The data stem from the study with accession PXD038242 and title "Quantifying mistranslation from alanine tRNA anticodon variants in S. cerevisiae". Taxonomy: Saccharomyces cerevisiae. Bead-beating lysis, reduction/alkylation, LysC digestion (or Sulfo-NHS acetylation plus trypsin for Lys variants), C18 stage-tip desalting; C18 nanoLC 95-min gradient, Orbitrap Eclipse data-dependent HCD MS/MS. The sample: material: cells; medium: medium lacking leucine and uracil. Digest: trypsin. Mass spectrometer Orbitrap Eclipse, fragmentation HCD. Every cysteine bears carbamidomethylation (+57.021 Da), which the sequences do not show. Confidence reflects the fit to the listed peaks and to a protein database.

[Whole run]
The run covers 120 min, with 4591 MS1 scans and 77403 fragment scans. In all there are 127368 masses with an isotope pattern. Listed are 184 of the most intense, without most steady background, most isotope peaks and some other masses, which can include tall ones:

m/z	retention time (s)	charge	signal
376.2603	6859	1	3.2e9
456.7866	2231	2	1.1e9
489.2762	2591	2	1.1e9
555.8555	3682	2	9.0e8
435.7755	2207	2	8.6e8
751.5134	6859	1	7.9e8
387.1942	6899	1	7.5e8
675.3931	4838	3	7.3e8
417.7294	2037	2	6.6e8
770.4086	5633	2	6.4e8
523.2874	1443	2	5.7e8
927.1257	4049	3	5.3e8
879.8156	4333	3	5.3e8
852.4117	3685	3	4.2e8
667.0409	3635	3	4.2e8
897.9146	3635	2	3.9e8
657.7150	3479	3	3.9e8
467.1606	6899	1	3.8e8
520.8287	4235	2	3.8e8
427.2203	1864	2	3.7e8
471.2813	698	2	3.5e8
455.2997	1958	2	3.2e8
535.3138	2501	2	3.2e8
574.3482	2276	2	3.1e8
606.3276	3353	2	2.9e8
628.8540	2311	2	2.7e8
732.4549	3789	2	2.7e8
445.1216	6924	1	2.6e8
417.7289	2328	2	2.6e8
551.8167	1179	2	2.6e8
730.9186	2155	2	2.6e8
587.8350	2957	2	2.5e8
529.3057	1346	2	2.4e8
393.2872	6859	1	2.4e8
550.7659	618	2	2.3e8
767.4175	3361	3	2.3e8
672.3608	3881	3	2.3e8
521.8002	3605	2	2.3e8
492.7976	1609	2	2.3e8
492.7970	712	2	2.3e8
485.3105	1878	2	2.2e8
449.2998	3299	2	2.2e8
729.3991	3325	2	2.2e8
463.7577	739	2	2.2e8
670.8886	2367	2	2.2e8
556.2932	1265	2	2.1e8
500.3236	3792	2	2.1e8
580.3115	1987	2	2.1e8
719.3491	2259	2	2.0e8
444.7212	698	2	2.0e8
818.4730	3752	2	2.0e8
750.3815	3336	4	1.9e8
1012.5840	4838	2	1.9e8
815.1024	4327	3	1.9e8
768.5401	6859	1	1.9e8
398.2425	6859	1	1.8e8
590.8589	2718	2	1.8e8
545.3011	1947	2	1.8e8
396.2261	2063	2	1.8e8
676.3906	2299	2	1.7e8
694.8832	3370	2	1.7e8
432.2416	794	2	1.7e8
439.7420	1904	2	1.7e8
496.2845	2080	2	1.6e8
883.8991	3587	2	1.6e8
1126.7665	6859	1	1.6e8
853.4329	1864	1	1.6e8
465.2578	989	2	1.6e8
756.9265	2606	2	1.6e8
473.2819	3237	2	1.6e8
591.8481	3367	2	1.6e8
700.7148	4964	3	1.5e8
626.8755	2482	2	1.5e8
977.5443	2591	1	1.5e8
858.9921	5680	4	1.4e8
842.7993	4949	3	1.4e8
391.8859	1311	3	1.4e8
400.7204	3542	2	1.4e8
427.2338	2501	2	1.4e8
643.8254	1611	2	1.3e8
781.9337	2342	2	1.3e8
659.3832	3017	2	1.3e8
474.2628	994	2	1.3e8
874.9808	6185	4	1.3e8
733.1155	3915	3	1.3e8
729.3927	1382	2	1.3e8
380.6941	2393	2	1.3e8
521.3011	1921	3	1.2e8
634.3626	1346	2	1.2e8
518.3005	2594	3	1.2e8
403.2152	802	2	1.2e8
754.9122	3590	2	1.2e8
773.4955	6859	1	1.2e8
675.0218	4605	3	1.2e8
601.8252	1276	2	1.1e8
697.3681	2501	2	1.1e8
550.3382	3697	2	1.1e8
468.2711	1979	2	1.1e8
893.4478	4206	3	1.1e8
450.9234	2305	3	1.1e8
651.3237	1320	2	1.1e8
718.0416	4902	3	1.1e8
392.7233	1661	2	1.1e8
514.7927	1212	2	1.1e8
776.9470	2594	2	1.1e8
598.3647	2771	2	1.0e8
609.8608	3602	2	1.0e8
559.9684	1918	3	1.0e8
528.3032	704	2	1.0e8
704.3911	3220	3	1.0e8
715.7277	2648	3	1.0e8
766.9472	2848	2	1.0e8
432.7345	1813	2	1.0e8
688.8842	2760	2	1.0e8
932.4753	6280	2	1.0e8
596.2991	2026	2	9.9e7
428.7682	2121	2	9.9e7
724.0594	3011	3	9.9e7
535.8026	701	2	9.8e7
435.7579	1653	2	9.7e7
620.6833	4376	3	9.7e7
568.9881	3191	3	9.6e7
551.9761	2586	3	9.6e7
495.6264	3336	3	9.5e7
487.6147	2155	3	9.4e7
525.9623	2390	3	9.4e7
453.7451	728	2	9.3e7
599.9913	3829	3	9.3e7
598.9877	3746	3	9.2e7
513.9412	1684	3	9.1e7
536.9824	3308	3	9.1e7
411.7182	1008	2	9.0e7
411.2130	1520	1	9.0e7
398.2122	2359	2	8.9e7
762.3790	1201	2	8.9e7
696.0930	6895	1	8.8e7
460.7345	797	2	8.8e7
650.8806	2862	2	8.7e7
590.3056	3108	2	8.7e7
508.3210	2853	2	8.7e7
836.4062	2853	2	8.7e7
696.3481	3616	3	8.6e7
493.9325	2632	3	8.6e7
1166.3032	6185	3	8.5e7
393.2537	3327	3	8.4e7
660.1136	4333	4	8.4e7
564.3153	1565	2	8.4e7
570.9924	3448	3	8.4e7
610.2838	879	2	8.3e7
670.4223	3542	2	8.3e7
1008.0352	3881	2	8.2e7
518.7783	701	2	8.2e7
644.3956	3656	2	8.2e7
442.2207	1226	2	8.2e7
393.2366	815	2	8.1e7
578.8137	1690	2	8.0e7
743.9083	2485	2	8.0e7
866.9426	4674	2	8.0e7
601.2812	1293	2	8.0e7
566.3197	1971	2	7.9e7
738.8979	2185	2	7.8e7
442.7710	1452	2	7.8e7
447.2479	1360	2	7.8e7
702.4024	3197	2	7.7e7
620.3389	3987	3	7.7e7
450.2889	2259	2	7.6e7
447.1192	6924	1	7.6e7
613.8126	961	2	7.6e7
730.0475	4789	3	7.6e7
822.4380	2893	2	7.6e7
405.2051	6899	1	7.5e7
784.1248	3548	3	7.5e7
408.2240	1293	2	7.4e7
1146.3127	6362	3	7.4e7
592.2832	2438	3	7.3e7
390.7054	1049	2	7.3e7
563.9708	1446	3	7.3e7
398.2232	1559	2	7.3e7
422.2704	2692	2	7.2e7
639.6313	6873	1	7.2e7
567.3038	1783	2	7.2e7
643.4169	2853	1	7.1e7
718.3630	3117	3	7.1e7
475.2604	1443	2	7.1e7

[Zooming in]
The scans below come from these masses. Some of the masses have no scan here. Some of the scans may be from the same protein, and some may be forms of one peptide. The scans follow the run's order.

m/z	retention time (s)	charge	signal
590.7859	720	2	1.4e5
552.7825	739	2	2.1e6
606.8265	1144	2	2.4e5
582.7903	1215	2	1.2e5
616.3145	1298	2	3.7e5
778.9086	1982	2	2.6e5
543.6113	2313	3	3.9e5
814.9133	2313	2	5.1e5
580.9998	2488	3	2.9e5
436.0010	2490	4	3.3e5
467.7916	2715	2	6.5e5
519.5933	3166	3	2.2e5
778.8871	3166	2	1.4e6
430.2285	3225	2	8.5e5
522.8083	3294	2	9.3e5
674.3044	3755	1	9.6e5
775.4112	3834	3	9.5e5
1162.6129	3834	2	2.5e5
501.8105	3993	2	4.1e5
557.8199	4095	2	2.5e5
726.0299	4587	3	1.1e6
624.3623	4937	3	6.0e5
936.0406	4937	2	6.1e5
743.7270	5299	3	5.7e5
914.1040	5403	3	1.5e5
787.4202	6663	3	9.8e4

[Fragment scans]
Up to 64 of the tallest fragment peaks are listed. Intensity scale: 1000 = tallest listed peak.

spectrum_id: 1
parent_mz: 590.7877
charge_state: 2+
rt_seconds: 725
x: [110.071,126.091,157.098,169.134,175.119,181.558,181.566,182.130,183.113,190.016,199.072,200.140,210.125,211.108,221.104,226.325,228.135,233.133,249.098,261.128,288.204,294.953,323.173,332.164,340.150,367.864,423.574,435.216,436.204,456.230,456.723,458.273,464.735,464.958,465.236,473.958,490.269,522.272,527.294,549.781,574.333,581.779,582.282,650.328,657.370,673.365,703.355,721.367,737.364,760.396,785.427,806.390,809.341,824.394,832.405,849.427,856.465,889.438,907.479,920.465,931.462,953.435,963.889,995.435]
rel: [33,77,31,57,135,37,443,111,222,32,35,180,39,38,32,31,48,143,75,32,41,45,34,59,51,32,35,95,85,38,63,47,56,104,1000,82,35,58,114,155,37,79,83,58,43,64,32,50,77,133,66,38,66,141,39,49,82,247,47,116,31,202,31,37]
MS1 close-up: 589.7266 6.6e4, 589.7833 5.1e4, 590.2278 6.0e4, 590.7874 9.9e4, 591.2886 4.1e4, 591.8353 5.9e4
Peaks accounted for:
ion	m/z
y1	175.119
a2	200.140
b2-H2O	210.125
b2-NH3	211.108
b2	228.135
y2	288.204
b3-NH3	340.150
y4-CH4SO	458.273
y4	522.272
precursor-H2O++	581.779
precursor-H2O++ iso1	582.282
y5	650.328
y6-CH4SO	673.365
y6	737.364
y7-CH4SO	760.396
y7-H2O	806.390
y7	824.394
y8-CH4SO	889.438
y8	953.435
Hits:
  QVESSQSM[Oxidation]IR, confident
From: RQC trigger complex helicase SLH1 (SLH1, P53327)

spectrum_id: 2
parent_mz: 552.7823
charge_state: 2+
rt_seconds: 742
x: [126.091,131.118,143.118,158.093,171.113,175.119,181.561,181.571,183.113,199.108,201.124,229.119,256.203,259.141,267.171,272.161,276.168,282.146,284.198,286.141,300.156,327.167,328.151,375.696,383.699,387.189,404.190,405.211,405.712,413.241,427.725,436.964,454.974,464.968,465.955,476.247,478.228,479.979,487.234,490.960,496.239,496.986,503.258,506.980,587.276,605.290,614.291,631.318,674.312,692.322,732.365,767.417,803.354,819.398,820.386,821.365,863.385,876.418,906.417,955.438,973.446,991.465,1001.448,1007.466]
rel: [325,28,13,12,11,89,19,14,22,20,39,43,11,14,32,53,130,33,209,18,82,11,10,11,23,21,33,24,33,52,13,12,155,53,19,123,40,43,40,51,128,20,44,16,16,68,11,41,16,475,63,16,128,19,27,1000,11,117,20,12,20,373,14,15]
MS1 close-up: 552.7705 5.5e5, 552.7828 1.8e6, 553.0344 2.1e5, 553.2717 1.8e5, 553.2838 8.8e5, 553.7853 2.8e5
Peaks accounted for:
ion	m/z
imm. K(ac)-NH3	126.091
imm. K(ac)	143.118
y1-NH3	158.093
y1	175.119
a2	256.203
y2-NH3	259.141
b2-NH3	267.171
int K[Acetyl]E-CO	272.161
y2	276.168
int K[Acetyl]E-H2O	282.146
b2	284.198
int K[Acetyl]E	300.156
int K[Acetyl]ES	387.189
y3	405.211
b3	413.241
y4	476.247
y8-H2O++	487.234
y8++	496.239
y5-H2O	587.276
y5	605.290
y6-H2O	674.312
y6	692.322
y7-H2O	803.354
y7	821.365
y8	991.465
Hits:
  IK[Acetyl]ESEAETR, confident
From: Multiple RNA-binding domain-containing protein 1 (MRD1, Q06106)
Another precursor seems to contribute: IDGSVNNETR [z=2] - b2 229.119, b3 286.141, y6 732.365, y7 819.398, y8 876.418

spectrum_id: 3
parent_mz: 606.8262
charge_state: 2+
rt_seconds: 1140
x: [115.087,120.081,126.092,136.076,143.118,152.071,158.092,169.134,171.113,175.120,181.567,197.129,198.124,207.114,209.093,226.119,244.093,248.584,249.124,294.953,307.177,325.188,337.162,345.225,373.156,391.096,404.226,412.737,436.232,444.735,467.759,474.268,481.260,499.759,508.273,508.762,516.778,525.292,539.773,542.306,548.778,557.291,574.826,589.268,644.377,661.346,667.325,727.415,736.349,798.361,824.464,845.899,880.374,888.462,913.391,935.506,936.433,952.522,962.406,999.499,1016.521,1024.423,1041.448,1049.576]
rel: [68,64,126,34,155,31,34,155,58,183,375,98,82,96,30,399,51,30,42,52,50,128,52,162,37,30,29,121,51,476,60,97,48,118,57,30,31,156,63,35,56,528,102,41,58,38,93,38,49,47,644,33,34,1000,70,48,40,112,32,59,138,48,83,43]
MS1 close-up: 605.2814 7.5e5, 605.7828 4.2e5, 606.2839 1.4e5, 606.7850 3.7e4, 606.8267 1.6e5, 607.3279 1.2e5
Peaks accounted for:
ion	m/z
imm. K(ac)-NH3	126.092
imm. K(ac)	143.118
y1-NH3	158.092
a2	169.134
y1	175.120
b2	197.129
int PQ-CO	198.124
int PQ	226.119
b3-H2O	307.177
b3	325.188
y2	345.225
int QPM[Oxidation]	373.156
b4-H2O	404.226
y6-CH4SO++	412.737
y6++	444.735
y3	474.268
y7-H2O++	499.759
y7++	508.762
y8-CH4SO++	525.292
y8-NH3++	548.778
y8++	557.291
precursor-CH4SO++	574.826
y4	644.377
y5-CH4SO	727.415
y6-CH4SO	824.464
y6	888.462
y7-CH4SO	952.522
y7-NH3	999.499
y7	1016.521
y8-CH4SO	1049.576
Hits:
  VPQPM[Oxidation]K[Acetyl]EK[Acetyl]R, fairly confident
From: Multiple RNA-binding domain-containing protein 1 (MRD1, Q06106)

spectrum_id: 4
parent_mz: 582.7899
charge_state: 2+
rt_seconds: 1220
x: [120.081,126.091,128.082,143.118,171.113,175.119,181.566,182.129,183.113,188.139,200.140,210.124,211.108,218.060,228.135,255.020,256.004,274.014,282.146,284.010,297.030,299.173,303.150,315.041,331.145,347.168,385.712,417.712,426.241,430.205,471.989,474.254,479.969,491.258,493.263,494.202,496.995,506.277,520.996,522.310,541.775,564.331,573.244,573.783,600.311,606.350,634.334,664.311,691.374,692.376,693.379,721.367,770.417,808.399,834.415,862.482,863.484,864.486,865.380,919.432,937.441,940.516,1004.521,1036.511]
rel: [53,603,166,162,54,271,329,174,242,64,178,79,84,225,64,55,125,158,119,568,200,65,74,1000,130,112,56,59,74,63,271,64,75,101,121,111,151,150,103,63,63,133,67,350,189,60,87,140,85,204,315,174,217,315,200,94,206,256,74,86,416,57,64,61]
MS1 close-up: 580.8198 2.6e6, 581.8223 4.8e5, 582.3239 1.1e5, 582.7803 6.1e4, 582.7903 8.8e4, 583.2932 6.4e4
Compared with scan 1, this peptide measures about 16.00 Da lighter. Recurring here: that scan's b2 and y1. Moved by the same mass: scan 1's y4 to 506.277, y5 to 634.334, y6 to 721.367, y7 to 808.399, y8 to 937.441.
Peaks accounted for:
ion	m/z
y1	175.119
a2	200.140
b2-H2O	210.124
b2-NH3	211.108
b2	228.135
y4	506.277
precursor-H2O++	573.783
y5	634.334
y6	721.367
y7	808.399
y8-H2O	919.432
y8	937.441
y9	1036.511
Hits:
  QVESSQSMIR, confident
From: RQC trigger complex helicase SLH1 (SLH1, P53327)

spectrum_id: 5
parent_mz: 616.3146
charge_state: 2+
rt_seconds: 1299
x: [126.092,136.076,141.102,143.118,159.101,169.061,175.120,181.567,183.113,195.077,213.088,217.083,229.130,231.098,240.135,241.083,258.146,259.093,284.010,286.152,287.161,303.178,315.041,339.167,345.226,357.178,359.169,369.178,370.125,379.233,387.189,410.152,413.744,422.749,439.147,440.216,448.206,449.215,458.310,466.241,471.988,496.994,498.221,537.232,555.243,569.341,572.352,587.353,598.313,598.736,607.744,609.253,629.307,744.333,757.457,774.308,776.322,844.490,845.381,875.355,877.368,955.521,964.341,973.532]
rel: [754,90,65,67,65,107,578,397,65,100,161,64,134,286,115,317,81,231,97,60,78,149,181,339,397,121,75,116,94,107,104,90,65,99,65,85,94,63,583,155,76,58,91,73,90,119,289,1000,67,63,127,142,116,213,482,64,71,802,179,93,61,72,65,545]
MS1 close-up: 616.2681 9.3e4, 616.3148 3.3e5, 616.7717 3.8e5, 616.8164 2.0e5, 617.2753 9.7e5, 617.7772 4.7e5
Peaks accounted for:
ion	m/z
imm. K(ac)-NH3	126.092
imm. K(ac)	143.118
y1	175.120
int ES	217.083
a2	231.098
int SK[Acetyl]-H2O	240.135
b2-H2O	241.083
int SK[Acetyl]	258.146
b2	259.093
y2	345.226
int ESK[Acetyl]-H2O	369.178
b3-H2O	370.125
y5++	379.233
int ESK[Acetyl]	387.189
y6-H2O++	413.744
y6++	422.749
y3	458.310
y4-H2O	569.341
y4	587.353
y5	757.457
y6	844.490
y7-H2O	955.521
y7	973.532
Hits:
  EEESK[Acetyl]ELK[Acetyl]R, fairly confident
From: RQC trigger complex helicase SLH1 (SLH1, P53327)

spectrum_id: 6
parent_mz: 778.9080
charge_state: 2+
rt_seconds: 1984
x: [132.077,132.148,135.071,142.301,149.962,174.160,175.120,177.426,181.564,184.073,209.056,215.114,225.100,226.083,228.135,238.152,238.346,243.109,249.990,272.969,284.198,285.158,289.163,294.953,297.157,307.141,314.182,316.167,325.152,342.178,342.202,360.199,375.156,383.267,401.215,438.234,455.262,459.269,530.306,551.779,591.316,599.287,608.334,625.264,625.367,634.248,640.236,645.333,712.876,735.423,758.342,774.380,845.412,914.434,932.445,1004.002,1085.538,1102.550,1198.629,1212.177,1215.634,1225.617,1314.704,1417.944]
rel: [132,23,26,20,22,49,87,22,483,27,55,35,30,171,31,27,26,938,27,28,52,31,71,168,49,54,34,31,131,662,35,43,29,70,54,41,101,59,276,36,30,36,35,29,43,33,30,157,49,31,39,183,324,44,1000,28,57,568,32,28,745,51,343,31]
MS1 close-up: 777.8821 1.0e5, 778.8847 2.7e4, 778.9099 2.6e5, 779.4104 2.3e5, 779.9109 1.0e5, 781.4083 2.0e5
Peaks accounted for:
ion	m/z
y1	175.120
a2	215.114
b2-H2O	225.100
b2-NH3	226.083
int QV	228.135
b2	243.109
int LK[Acetyl]	284.198
int K[Acetyl]N	285.158
y2	289.163
a3	314.182
b3-NH3	325.152
b3	342.178
int VLK[Acetyl]	383.267
b4-NH3	438.234
b4	455.262
y3	459.269
y4	530.306
y9++	551.779
b5	625.367
y5	645.333
y12-H2O++	712.876
y6	774.380
y7	845.412
y8-H2O	914.434
y8	932.445
y9	1102.550
y10	1215.634
y11	1314.704
Hits:
  NQVLK[Acetyl]SAEDAK[Acetyl]NR, fairly confident
From: RQC trigger complex helicase SLH1 (SLH1, P53327)

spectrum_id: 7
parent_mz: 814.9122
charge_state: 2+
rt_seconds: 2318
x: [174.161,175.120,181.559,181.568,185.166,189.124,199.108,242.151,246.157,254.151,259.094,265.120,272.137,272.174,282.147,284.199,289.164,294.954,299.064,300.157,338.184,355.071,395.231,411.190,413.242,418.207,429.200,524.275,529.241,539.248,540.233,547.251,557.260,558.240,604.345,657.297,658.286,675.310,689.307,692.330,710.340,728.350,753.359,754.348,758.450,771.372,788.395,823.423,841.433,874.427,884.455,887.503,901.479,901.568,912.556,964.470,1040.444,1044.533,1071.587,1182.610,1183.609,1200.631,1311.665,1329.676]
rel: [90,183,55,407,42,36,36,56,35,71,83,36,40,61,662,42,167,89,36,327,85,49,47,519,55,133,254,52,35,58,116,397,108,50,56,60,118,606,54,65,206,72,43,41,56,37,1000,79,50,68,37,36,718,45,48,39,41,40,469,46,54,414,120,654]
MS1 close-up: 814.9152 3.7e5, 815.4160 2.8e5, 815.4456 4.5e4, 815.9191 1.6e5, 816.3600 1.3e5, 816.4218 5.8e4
Peaks accounted for:
ion	m/z
y1	175.120
int LQ	242.151
int EE	259.094
y2-NH3	272.137
b2-H2O	282.147
int K[Acetyl]L	284.199
y2	289.164
b2	300.157
int EK[Acetyl]L-H2O	395.231
b3-H2O	411.190
int EK[Acetyl]L	413.242
y3	418.207
b3	429.200
y4-H2O	529.241
b4-H2O	540.233
y4	547.251
b4	558.240
y5-H2O	657.297
y5-NH3	658.286
y5	675.310
b5-H2O	710.340
b5	728.350
y6-NH3	771.372
y6	788.395
b6-H2O	823.423
b6	841.433
y7-NH3	884.455
y7	901.479
y8	1071.587
y9-H2O	1182.610
y9-NH3	1183.609
y9	1200.631
y10-H2O	1311.665
y10	1329.676
Hits:
  EK[Acetyl]EEK[Acetyl]LLQEENR, fairly confident
From: Multiple RNA-binding domain-containing protein 1 (MRD1, Q06106)

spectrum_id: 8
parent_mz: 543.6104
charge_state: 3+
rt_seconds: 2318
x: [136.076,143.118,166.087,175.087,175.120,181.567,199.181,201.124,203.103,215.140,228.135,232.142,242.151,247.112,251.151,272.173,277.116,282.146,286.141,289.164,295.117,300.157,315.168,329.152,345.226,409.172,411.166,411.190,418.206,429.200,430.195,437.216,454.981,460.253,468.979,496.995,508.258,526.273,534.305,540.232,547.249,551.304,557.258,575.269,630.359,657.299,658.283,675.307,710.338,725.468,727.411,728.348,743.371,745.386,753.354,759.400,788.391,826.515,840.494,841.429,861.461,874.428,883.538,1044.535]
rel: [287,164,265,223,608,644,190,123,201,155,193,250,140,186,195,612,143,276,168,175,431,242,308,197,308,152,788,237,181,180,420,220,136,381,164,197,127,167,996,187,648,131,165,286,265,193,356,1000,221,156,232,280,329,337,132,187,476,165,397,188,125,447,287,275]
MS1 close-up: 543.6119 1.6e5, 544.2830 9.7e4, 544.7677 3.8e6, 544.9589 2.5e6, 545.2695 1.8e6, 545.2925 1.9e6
The same neutral mass as scan 7, in a different charge state and at about the same time. Shared peaks include that scan's b5, b6, y1, y2, y3, y4, y5 and y6.
Peaks accounted for:
ion	m/z
imm. K(ac)	143.118
y1	175.120
b2-H2O	282.146
y2	289.164
b2	300.157
y5-H2O++	329.152
b3-H2O	411.190
y3	418.206
b3	429.200
b4-H2O	540.232
y4	547.249
y5-H2O	657.299
y5-NH3	658.283
y5	675.307
b5-H2O	710.338
b5	728.348
y6	788.391
b6	841.429
Hits:
  EK[Acetyl]EEK[Acetyl]LLQEENR, fairly confident
From: Multiple RNA-binding domain-containing protein 1 (MRD1, Q06106)

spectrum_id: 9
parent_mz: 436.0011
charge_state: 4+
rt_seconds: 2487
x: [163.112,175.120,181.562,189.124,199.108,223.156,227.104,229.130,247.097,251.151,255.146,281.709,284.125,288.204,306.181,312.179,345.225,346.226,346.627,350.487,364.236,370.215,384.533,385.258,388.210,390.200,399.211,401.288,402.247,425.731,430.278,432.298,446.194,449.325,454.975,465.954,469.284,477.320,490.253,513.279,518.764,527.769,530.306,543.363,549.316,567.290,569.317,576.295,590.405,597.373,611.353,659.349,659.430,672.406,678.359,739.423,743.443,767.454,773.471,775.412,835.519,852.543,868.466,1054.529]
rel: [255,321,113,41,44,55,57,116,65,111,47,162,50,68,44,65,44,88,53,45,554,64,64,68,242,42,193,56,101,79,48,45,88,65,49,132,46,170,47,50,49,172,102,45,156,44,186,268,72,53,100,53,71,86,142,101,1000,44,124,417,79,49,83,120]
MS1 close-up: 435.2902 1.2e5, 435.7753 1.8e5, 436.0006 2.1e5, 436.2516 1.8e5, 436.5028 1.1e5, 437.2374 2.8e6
Peaks accounted for:
ion	m/z
y1	175.120
int LH-CO	223.156
int LH	251.151
int PGE	284.125
y2	312.179
b3-H2O	346.226
b3	364.236
y5++	370.215
y9+++	384.533
y3	399.211
y6-H2O++	425.731
a4	449.325
b4	477.320
y7-H2O++	490.253
y8-H2O++	518.764
y8++	527.769
y9-H2O++	567.290
y4	569.317
y9++	576.295
b5	590.405
y5	739.423
y6	868.466
y8	1054.529
Hits:
  LLHILPGEEK[Acetyl]K[Acetyl]SHR, fairly confident
From: Multiple RNA-binding domain-containing protein 1 (MRD1, Q06106)

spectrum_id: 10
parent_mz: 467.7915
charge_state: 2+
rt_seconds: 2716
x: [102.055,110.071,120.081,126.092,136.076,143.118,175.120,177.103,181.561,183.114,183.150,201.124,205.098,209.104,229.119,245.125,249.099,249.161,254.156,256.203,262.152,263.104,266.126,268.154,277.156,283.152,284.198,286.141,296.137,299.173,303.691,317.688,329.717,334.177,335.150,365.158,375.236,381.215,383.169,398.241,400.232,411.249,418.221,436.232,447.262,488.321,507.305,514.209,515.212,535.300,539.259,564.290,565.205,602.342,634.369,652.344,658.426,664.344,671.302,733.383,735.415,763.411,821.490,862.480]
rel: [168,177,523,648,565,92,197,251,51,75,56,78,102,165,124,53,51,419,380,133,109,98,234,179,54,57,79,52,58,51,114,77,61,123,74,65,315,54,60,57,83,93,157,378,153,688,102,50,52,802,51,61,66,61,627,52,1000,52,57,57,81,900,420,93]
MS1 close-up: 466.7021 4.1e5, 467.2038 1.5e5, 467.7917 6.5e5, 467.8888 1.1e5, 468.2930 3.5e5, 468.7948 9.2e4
Peaks accounted for:
ion	m/z
imm. K(ac)-NH3	126.092
imm. Y	136.076
imm. K(ac)	143.118
y1	175.120
y2-NH3	245.125
a2	249.161
y2	262.152
b2	277.156
y5++	329.717
y3	375.236
y6++	411.249
b3	447.262
y4	488.321
y5	658.426
y6	821.490
Hits:
  LYK[Acetyl]ILSR, confident
From: RQC trigger complex helicase SLH1 (SLH1, P53327)

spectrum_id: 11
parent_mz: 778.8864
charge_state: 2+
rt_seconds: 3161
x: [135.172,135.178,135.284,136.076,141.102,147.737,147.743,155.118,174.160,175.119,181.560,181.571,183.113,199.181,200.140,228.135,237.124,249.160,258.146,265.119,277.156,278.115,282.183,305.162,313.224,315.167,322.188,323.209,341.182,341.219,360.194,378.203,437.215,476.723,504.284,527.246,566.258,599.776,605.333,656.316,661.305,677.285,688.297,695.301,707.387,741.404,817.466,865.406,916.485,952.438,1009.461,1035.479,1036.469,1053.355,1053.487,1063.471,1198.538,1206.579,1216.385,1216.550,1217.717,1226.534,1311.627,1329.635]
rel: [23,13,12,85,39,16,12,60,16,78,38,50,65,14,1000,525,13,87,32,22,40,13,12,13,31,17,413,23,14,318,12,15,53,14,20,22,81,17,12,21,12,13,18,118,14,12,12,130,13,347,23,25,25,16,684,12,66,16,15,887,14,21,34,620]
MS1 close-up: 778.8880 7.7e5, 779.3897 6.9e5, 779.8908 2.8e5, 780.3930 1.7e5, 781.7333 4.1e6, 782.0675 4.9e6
Peaks accounted for:
ion	m/z
imm. Y	136.076
y1	175.119
a2	200.140
b2	228.135
int YT-CO	237.124
int LY-CO	249.160
int SK[Acetyl]	258.146
int YT	265.119
int LY	277.156
y2-NH3	305.162
a3	313.224
y2	322.188
b3-H2O	323.209
b3	341.219
int LYT-H2O	360.194
int LYT	378.203
y3	437.215
y7++	476.723
b4	504.284
y8++	527.246
y4	566.258
y9-H2O++	599.776
b5	605.333
y10-H2O++	656.316
y5-H2O	677.285
y5	695.301
y6	865.406
y7	952.438
y8-H2O	1035.479
y8-NH3	1036.469
y8	1053.487
y9-H2O	1198.538
y9	1216.550
y10-H2O	1311.627
y10	1329.635
Hits:
  NILYTSK[Acetyl]EEDFR, confident
From: Multiple RNA-binding domain-containing protein 1 (MRD1, Q06106)

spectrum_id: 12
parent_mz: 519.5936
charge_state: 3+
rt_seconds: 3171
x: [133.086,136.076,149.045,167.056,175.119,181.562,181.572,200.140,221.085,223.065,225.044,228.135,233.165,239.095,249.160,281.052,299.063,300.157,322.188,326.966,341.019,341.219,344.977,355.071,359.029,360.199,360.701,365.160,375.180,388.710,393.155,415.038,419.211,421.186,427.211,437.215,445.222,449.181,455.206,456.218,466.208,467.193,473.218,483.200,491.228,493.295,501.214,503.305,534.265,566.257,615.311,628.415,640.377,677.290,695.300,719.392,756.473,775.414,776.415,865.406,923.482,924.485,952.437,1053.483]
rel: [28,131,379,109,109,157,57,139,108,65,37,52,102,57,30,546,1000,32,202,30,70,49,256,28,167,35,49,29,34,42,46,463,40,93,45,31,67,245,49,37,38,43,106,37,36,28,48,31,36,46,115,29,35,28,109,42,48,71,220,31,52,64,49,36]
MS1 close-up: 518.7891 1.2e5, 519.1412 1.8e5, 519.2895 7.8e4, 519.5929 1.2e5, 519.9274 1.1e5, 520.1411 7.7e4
Same neutral mass as scan 11, in a different charge state and at about the same time. Shared peaks include scan 11's y1, y2, y3, y4, y5, y6, y7 and y8.
Peaks accounted for:
ion	m/z
imm. Y	136.076
y1	175.119
a2	200.140
b2	228.135
y2	322.188
b3	341.219
y3	437.215
y4	566.257
y5-H2O	677.290
y5	695.300
y6	865.406
y7	952.437
y8	1053.483
Hits:
  NILYTSK[Acetyl]EEDFR, confident
From: Multiple RNA-binding domain-containing protein 1 (MRD1, Q06106)

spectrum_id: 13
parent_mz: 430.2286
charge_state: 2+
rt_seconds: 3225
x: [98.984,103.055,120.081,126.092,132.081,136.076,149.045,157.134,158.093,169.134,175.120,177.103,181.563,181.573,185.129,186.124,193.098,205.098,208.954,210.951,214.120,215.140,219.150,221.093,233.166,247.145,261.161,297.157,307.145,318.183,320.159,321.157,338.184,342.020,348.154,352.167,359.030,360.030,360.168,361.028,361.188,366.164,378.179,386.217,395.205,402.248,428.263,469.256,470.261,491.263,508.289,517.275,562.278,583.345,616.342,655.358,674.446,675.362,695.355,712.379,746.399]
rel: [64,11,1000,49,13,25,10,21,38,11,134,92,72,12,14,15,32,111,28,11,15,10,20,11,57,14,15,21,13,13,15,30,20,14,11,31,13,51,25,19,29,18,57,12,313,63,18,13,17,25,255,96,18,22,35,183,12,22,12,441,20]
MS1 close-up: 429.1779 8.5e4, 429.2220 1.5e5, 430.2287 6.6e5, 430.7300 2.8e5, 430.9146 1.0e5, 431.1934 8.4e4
Peaks accounted for:
ion	m/z
imm. F	120.081
imm. Y	136.076
y1-NH3	158.093
y1	175.120
a2	177.103
int GY-CO	193.098
b2	205.098
int GY	221.093
int FI-CO	233.166
int FI	261.161
int GFI	318.183
y2-NH3	321.157
y2	338.184
b3	352.167
y3-NH3	378.179
y3	395.205
y4-NH3	491.263
y4	508.289
y5	655.358
y6-NH3	695.355
y6	712.379
Hits:
  FGFIGYR, confident
From: Multiple RNA-binding domain-containing protein 1 (MRD1, Q06106)

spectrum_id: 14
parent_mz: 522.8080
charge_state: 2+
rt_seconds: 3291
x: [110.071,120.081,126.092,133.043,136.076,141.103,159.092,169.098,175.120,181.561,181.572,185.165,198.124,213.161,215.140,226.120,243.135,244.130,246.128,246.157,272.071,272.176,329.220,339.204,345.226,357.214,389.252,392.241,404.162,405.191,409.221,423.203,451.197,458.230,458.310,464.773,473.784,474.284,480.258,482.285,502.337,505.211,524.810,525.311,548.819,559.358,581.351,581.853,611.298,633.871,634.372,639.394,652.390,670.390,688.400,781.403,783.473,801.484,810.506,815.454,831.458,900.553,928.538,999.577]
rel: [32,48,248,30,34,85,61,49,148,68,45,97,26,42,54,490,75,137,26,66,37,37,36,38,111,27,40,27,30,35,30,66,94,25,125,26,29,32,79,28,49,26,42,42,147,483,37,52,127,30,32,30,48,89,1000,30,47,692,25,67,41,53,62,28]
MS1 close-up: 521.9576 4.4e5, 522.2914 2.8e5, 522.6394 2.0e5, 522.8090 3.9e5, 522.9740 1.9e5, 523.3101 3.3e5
Peaks accounted for:
ion	m/z
y1	175.120
int VI-CO	185.165
int VI	213.161
int TL	215.140
b3-H2O	226.120
int IE	243.135
b3	244.130
y2	246.157
a4	329.220
b4-H2O	339.204
y3	345.226
b4	357.214
y7-H2O++	392.241
y4	458.310
y5	559.358
y6-H2O	670.390
y6	688.400
y7-H2O	783.473
y7	801.484
y8	900.553
Hits:
  GSVIETLVAR, confident
From: RQC trigger complex helicase SLH1 (SLH1, P53327)

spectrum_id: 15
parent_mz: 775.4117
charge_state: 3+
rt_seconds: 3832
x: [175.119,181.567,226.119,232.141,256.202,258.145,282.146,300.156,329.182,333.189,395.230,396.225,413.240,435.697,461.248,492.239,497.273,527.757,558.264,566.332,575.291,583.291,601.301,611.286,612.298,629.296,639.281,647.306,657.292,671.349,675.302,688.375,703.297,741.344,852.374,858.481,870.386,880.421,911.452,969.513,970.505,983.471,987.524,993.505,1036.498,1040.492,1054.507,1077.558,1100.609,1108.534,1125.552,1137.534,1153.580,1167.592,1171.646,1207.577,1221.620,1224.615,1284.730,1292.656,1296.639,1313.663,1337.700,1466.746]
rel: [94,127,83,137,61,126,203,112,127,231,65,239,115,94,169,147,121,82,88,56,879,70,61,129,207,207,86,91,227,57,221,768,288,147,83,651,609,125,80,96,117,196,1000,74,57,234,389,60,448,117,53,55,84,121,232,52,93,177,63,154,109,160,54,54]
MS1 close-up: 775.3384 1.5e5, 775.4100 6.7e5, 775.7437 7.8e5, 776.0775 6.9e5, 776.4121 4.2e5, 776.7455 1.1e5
Peaks accounted for:
ion	m/z
y1	175.119
int PQ	226.119
y2	232.141
int EK[Acetyl]-H2O	282.146
int EK[Acetyl]	300.156
y3	333.189
int IEK[Acetyl]-H2O	395.230
b4	396.225
int IEK[Acetyl]	413.240
y4	461.248
int PQK[Acetyl]T	497.273
y5-NH3	558.264
b5	566.332
y5	575.291
int PQK[Acetyl]TD	612.298
y6-NH3	671.349
y6	688.375
int PQK[Acetyl]TDE	741.344
y7	858.481
b8	911.452
y8-H2O	969.513
y8-NH3	970.505
y8	987.524
b9	1040.492
y18++	1077.558
y9	1100.609
b10	1153.580
y10	1171.646
b11-NH3	1207.577
b11	1224.615
y11	1284.730
b12	1337.700
b13	1466.746
Hits:
  AVPQK[Acetyl]TDEELAIEK[Acetyl]INQTGR, fairly confident
From: Multiple RNA-binding domain-containing protein 1 (MRD1, Q06106)

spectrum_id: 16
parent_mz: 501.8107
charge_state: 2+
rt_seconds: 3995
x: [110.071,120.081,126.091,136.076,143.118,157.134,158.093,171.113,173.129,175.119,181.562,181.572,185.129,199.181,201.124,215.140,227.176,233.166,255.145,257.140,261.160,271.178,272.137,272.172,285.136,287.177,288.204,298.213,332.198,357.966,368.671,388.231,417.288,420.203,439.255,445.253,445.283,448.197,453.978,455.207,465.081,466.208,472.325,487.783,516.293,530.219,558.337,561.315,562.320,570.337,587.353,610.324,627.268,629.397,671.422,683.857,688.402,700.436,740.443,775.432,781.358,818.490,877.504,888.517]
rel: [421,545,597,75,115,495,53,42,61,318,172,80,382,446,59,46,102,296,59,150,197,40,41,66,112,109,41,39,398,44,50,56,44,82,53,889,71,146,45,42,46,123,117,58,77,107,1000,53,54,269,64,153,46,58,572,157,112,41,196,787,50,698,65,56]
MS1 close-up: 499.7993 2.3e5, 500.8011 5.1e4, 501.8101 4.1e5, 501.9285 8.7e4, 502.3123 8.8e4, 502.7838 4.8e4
Peaks accounted for:
ion	m/z
imm. F	120.081
int IG-CO	143.118
a2	157.134
y1-NH3	158.093
int IG	171.113
y1	175.119
b2	185.129
int LI-CO	199.181
int LI	227.176
int LF-CO	233.166
int LF	261.160
y2-NH3	272.137
b3	332.198
y3	388.231
a4	417.288
y4	445.253
b4	445.283
y5	558.337
y6	671.422
y7	818.490
Hits:
  ALFLIGVNR, confident
From: RQC trigger complex helicase SLH1 (SLH1, P53327)

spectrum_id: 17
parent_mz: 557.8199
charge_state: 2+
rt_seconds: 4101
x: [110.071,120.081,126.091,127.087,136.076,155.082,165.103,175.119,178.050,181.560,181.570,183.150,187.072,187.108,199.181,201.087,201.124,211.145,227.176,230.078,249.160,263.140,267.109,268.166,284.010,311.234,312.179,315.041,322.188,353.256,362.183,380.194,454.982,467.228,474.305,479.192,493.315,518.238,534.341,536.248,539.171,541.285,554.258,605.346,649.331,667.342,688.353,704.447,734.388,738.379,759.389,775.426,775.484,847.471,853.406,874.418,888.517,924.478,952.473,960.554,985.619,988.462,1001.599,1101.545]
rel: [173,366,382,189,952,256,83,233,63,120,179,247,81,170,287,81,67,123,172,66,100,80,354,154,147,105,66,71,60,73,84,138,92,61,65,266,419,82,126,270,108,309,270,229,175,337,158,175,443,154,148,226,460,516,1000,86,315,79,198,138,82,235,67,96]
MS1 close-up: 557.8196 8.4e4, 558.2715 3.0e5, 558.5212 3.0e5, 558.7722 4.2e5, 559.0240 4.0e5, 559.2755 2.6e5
Peaks accounted for:
ion	m/z
a2	127.087
b2	155.082
y1	175.119
b3	268.166
y4	474.305
y5	605.346
y6	734.388
y7	847.471
y8	960.554
Hits:
  GPILEMIVSR, confident
From: RQC trigger complex helicase SLH1 (SLH1, P53327)

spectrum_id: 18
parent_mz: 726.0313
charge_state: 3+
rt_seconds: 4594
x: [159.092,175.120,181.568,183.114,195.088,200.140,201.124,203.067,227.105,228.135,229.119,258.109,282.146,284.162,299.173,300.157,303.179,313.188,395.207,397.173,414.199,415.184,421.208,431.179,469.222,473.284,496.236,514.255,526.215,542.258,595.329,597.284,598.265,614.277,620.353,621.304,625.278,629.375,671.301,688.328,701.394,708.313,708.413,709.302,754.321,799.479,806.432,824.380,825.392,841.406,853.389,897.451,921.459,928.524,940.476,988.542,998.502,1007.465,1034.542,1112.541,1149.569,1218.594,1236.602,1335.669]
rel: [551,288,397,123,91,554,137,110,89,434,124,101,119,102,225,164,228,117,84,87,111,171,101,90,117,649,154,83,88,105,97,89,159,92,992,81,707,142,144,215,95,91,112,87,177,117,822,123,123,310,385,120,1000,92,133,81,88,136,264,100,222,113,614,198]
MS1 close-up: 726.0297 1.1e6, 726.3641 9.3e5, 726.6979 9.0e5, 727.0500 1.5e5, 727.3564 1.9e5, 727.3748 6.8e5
Peaks accounted for:
ion	m/z
imm. W	159.092
y1	175.120
a2	200.140
int DL-CO	201.124
int SD	203.067
b2	228.135
int DL	229.119
b3-NH3	282.146
b3	299.173
int EK[Acetyl]	300.157
y2	303.179
int LAQ	313.188
y5-NH3++	395.207
int DEK[Acetyl]-H2O	397.173
int DEK[Acetyl]	415.184
b7++	421.208
int SDLD	431.179
y3	473.284
b9++	514.255
b5	542.258
y4	620.353
b6	671.301
y5	806.432
b7-NH3	824.380
b7	841.406
y6	921.459
b8	940.476
y7	1034.542
y8	1149.569
y9-H2O	1218.594
y9	1236.602
y10	1335.669
Hits:
  NLAQDEK[Acetyl]VSDLDWFK[Acetyl]QR, fairly confident
From: Multiple RNA-binding domain-containing protein 1 (MRD1, Q06106)

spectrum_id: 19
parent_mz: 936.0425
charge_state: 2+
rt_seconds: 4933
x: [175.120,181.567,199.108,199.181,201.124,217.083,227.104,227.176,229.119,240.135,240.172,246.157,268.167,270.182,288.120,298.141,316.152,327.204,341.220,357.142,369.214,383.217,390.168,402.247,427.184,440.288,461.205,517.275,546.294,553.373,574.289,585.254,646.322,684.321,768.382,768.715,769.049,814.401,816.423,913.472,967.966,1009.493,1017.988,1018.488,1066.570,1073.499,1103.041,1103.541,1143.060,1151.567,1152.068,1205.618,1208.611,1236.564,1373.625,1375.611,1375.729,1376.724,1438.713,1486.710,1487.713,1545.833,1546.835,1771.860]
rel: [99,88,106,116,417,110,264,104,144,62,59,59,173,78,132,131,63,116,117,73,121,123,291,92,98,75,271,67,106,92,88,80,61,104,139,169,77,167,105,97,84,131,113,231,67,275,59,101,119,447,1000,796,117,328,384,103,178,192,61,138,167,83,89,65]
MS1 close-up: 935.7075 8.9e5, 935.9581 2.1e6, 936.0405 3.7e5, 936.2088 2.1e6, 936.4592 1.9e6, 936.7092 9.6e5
Peaks accounted for:
ion	m/z
y1	175.120
a2	199.181
b2	227.176
y3	402.247
y4	517.275
b5	553.373
y8	1009.493
y10	1205.618
y12	1375.729
y12 iso1	1376.724
y13	1545.833
y13 iso1	1546.835
Hits:
  IIVK[Acetyl]GLPVYLTDDNLR, confident
From: Multiple RNA-binding domain-containing protein 1 (MRD1, Q06106)

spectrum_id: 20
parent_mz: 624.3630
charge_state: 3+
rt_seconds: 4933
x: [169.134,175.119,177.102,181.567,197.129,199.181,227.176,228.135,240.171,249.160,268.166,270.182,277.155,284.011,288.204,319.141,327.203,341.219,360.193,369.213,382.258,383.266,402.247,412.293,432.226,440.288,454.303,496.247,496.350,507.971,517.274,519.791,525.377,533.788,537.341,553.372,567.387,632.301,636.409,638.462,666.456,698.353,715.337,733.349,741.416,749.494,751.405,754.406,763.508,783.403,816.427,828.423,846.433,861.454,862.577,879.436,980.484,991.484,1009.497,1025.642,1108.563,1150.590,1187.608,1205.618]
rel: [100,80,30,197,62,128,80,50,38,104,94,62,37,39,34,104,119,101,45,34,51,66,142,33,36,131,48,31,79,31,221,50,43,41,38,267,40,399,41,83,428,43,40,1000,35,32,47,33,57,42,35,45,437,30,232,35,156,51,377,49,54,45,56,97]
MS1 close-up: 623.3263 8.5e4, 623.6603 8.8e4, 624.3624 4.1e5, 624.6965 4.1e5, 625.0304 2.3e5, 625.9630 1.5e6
Same neutral mass as scan 19, at another charge and at about the same time. The peaks in common include that scan's b2, b5, y1, y3, y4, y8 and y10.
Peaks accounted for:
ion	m/z
int PV-CO	169.134
y1	175.119
int PV	197.129
a2	199.181
b2	227.176
int K[Acetyl]G	228.135
int YL-CO	249.160
int GLP	268.166
int VK[Acetyl]	270.182
int YL	277.155
y2	288.204
int VK[Acetyl]G	327.203
int K[Acetyl]GL	341.219
int PVY	360.193
b7++	382.258
int IVK[Acetyl]	383.266
y3	402.247
int IVK[Acetyl]G	440.288
y8-H2O++	496.247
b4	496.350
y4	517.274
a5	525.377
b5	553.372
y5	632.301
a6	638.462
b6	666.456
y6-H2O	715.337
y6	733.349
b7	763.508
y7-H2O	828.423
y7	846.433
b8	862.577
y8-H2O	991.484
y8	1009.497
b9	1025.642
y9	1108.563
y10-H2O	1187.608
y10	1205.618
Hits:
  IIVK[Acetyl]GLPVYLTDDNLR, confident
From: Multiple RNA-binding domain-containing protein 1 (MRD1, Q06106)

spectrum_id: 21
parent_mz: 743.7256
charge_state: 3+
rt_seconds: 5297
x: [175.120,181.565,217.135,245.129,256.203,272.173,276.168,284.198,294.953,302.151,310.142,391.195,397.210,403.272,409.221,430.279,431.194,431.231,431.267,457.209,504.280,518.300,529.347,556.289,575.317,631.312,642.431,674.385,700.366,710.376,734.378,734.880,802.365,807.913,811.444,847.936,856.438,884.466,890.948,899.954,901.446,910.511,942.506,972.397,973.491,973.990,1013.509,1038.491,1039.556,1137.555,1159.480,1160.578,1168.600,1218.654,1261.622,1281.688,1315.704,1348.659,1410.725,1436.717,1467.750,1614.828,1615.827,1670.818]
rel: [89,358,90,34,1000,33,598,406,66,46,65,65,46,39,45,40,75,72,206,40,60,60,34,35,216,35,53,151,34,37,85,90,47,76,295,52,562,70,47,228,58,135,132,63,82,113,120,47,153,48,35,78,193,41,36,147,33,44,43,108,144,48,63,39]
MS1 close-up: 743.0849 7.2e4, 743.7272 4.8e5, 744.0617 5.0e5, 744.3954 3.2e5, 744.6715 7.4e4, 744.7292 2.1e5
Peaks accounted for:
ion	m/z
y1	175.120
int PF-CO	217.135
int PF	245.129
a2	256.203
y2	276.168
b2	284.198
int PFG	302.151
y3	391.195
a3	403.272
int PFGE	431.194
b3	431.267
y4	504.280
b4	518.300
y5	575.317
y6	674.385
y13++	734.378
y13++ iso1	734.880
y14++	807.913
y7	811.444
y15++	856.438
y16-H2O++	890.948
y16++	899.954
y8	910.511
y17++	973.491
y17++ iso1	973.990
y9	1039.556
y10	1168.600
y11	1281.688
y12	1410.725
y13	1467.750
y14	1614.828
y14 iso1	1615.827
Hits:
  K[Acetyl]LFSPFGELEEVHVALDTR, confident
From: Multiple RNA-binding domain-containing protein 1 (MRD1, Q06106)

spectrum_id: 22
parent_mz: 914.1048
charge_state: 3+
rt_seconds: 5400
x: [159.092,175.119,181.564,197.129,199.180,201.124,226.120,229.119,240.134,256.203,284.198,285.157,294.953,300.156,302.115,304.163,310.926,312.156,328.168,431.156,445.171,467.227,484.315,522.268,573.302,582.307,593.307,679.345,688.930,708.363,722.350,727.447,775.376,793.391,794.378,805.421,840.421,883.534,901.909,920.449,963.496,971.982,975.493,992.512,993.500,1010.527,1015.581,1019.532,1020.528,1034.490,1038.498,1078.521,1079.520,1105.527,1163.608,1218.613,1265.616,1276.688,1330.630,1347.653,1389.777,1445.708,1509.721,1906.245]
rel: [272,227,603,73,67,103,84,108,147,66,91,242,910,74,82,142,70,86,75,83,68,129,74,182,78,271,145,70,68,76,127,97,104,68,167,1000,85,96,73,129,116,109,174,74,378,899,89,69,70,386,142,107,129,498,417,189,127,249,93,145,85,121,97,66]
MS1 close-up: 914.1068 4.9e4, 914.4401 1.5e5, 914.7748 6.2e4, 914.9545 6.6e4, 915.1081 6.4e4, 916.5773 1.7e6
Peaks accounted for:
ion	m/z
imm. W	159.092
y1	175.119
b2	285.157
y2	304.163
int DWE	431.156
int WEE	445.171
y3	467.227
int PFTYGI	679.345
y5	708.363
b6-H2O	775.376
b6	793.391
y6	805.421
y7	920.449
b8	963.496
y8	1034.490
b9	1078.521
b9 iso1	1079.520
y9	1105.527
y10	1218.613
y11-NH3	1330.630
y11	1347.653
Hits:
  K[Acetyl]NPFTYGIDWEEIANDPQLYER, confident
From: RQC trigger complex helicase SLH1 (SLH1, P53327)

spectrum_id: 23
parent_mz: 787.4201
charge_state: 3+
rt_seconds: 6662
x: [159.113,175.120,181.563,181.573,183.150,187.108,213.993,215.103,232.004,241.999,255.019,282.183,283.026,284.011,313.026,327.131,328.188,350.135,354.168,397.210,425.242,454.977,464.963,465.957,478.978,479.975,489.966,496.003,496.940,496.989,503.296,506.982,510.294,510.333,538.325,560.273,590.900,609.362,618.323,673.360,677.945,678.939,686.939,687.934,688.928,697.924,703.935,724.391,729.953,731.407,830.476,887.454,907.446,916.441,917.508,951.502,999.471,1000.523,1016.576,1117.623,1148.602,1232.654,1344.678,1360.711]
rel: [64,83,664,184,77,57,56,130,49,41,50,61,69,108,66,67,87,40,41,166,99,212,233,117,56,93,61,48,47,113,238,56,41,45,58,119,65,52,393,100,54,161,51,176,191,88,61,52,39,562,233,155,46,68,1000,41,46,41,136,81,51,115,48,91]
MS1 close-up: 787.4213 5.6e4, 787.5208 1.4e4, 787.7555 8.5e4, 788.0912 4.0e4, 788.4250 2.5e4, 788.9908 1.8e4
Peaks accounted for:
ion	m/z
y1	175.120
a2	187.108
b2	215.103
int PIA	282.183
b3	328.188
int ADY	350.135
int PIAD	397.210
b4	425.242
y4	503.296
a5	510.333
b5	538.325
int PIADY	560.273
b6	609.362
y5	618.323
int PIADYI	673.360
b7	724.391
y6	731.407
y7	830.476
b8	887.454
y8	917.508
y9	1016.576
y10	1117.623
y11	1232.654
b12	1344.678
y12	1360.711
Hits:
  VDLPIADYIQDTVSVLDQSLR, confident
From: RQC trigger complex helicase SLH1 (SLH1, P53327)

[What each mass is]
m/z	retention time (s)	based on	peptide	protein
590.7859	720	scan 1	QVESSQSM[Oxidation]IR	SLH1
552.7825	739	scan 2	IK[Acetyl]ESEAETR	MRD1
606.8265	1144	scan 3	VPQPM[Oxidation]K[Acetyl]EK[Acetyl]R	MRD1
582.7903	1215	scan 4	QVESSQSMIR	SLH1
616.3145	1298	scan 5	EEESK[Acetyl]ELK[Acetyl]R	SLH1
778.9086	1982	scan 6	NQVLK[Acetyl]SAEDAK[Acetyl]NR	SLH1
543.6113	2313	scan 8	EK[Acetyl]EEK[Acetyl]LLQEENR	MRD1
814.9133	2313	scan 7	EK[Acetyl]EEK[Acetyl]LLQEENR	MRD1
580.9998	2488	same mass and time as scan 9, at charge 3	LLHILPGEEK[Acetyl]K[Acetyl]SHR	MRD1
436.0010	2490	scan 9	LLHILPGEEK[Acetyl]K[Acetyl]SHR	MRD1
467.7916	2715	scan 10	LYK[Acetyl]ILSR	SLH1
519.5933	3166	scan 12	NILYTSK[Acetyl]EEDFR	MRD1
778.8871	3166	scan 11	NILYTSK[Acetyl]EEDFR	MRD1
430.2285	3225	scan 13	FGFIGYR	MRD1
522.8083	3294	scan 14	GSVIETLVAR	SLH1
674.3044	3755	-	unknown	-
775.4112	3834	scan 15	AVPQK[Acetyl]TDEELAIEK[Acetyl]INQTGR	MRD1
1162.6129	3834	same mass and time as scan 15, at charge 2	AVPQK[Acetyl]TDEELAIEK[Acetyl]INQTGR	MRD1
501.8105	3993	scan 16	ALFLIGVNR	SLH1
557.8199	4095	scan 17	GPILEMIVSR	SLH1
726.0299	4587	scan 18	NLAQDEK[Acetyl]VSDLDWFK[Acetyl]QR	MRD1
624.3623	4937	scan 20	IIVK[Acetyl]GLPVYLTDDNLR	MRD1
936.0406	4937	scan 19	IIVK[Acetyl]GLPVYLTDDNLR	MRD1
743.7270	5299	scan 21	K[Acetyl]LFSPFGELEEVHVALDTR	MRD1
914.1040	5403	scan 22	K[Acetyl]NPFTYGIDWEEIANDPQLYER	SLH1
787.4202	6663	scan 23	VDLPIADYIQDTVSVLDQSLR	SLH1

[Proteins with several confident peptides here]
- Scans 1, 4, 5, 6, 10, 14, 16, 17, 22 and 23: 9 peptides of RQC trigger complex helicase SLH1 (SLH1, P53327). These scans cover residues 189-201, 437-446, 450-459, 745-766, 845-853, 909-917, 988-994, 1276-1285 and 1723-1743 of its 1967 residues.
- Scans 2, 3, 7, 8, 9, 11, 12, 13, 15, 18, 19, 20 and 21: 10 peptides of Multiple RNA-binding domain-containing protein 1 (MRD1, Q06106). These scans cover residues 4-19, 59-65, 100-108, 117-128, 274-290, 294-302, 327-346, 351-381 and 415-428 of its 887 residues.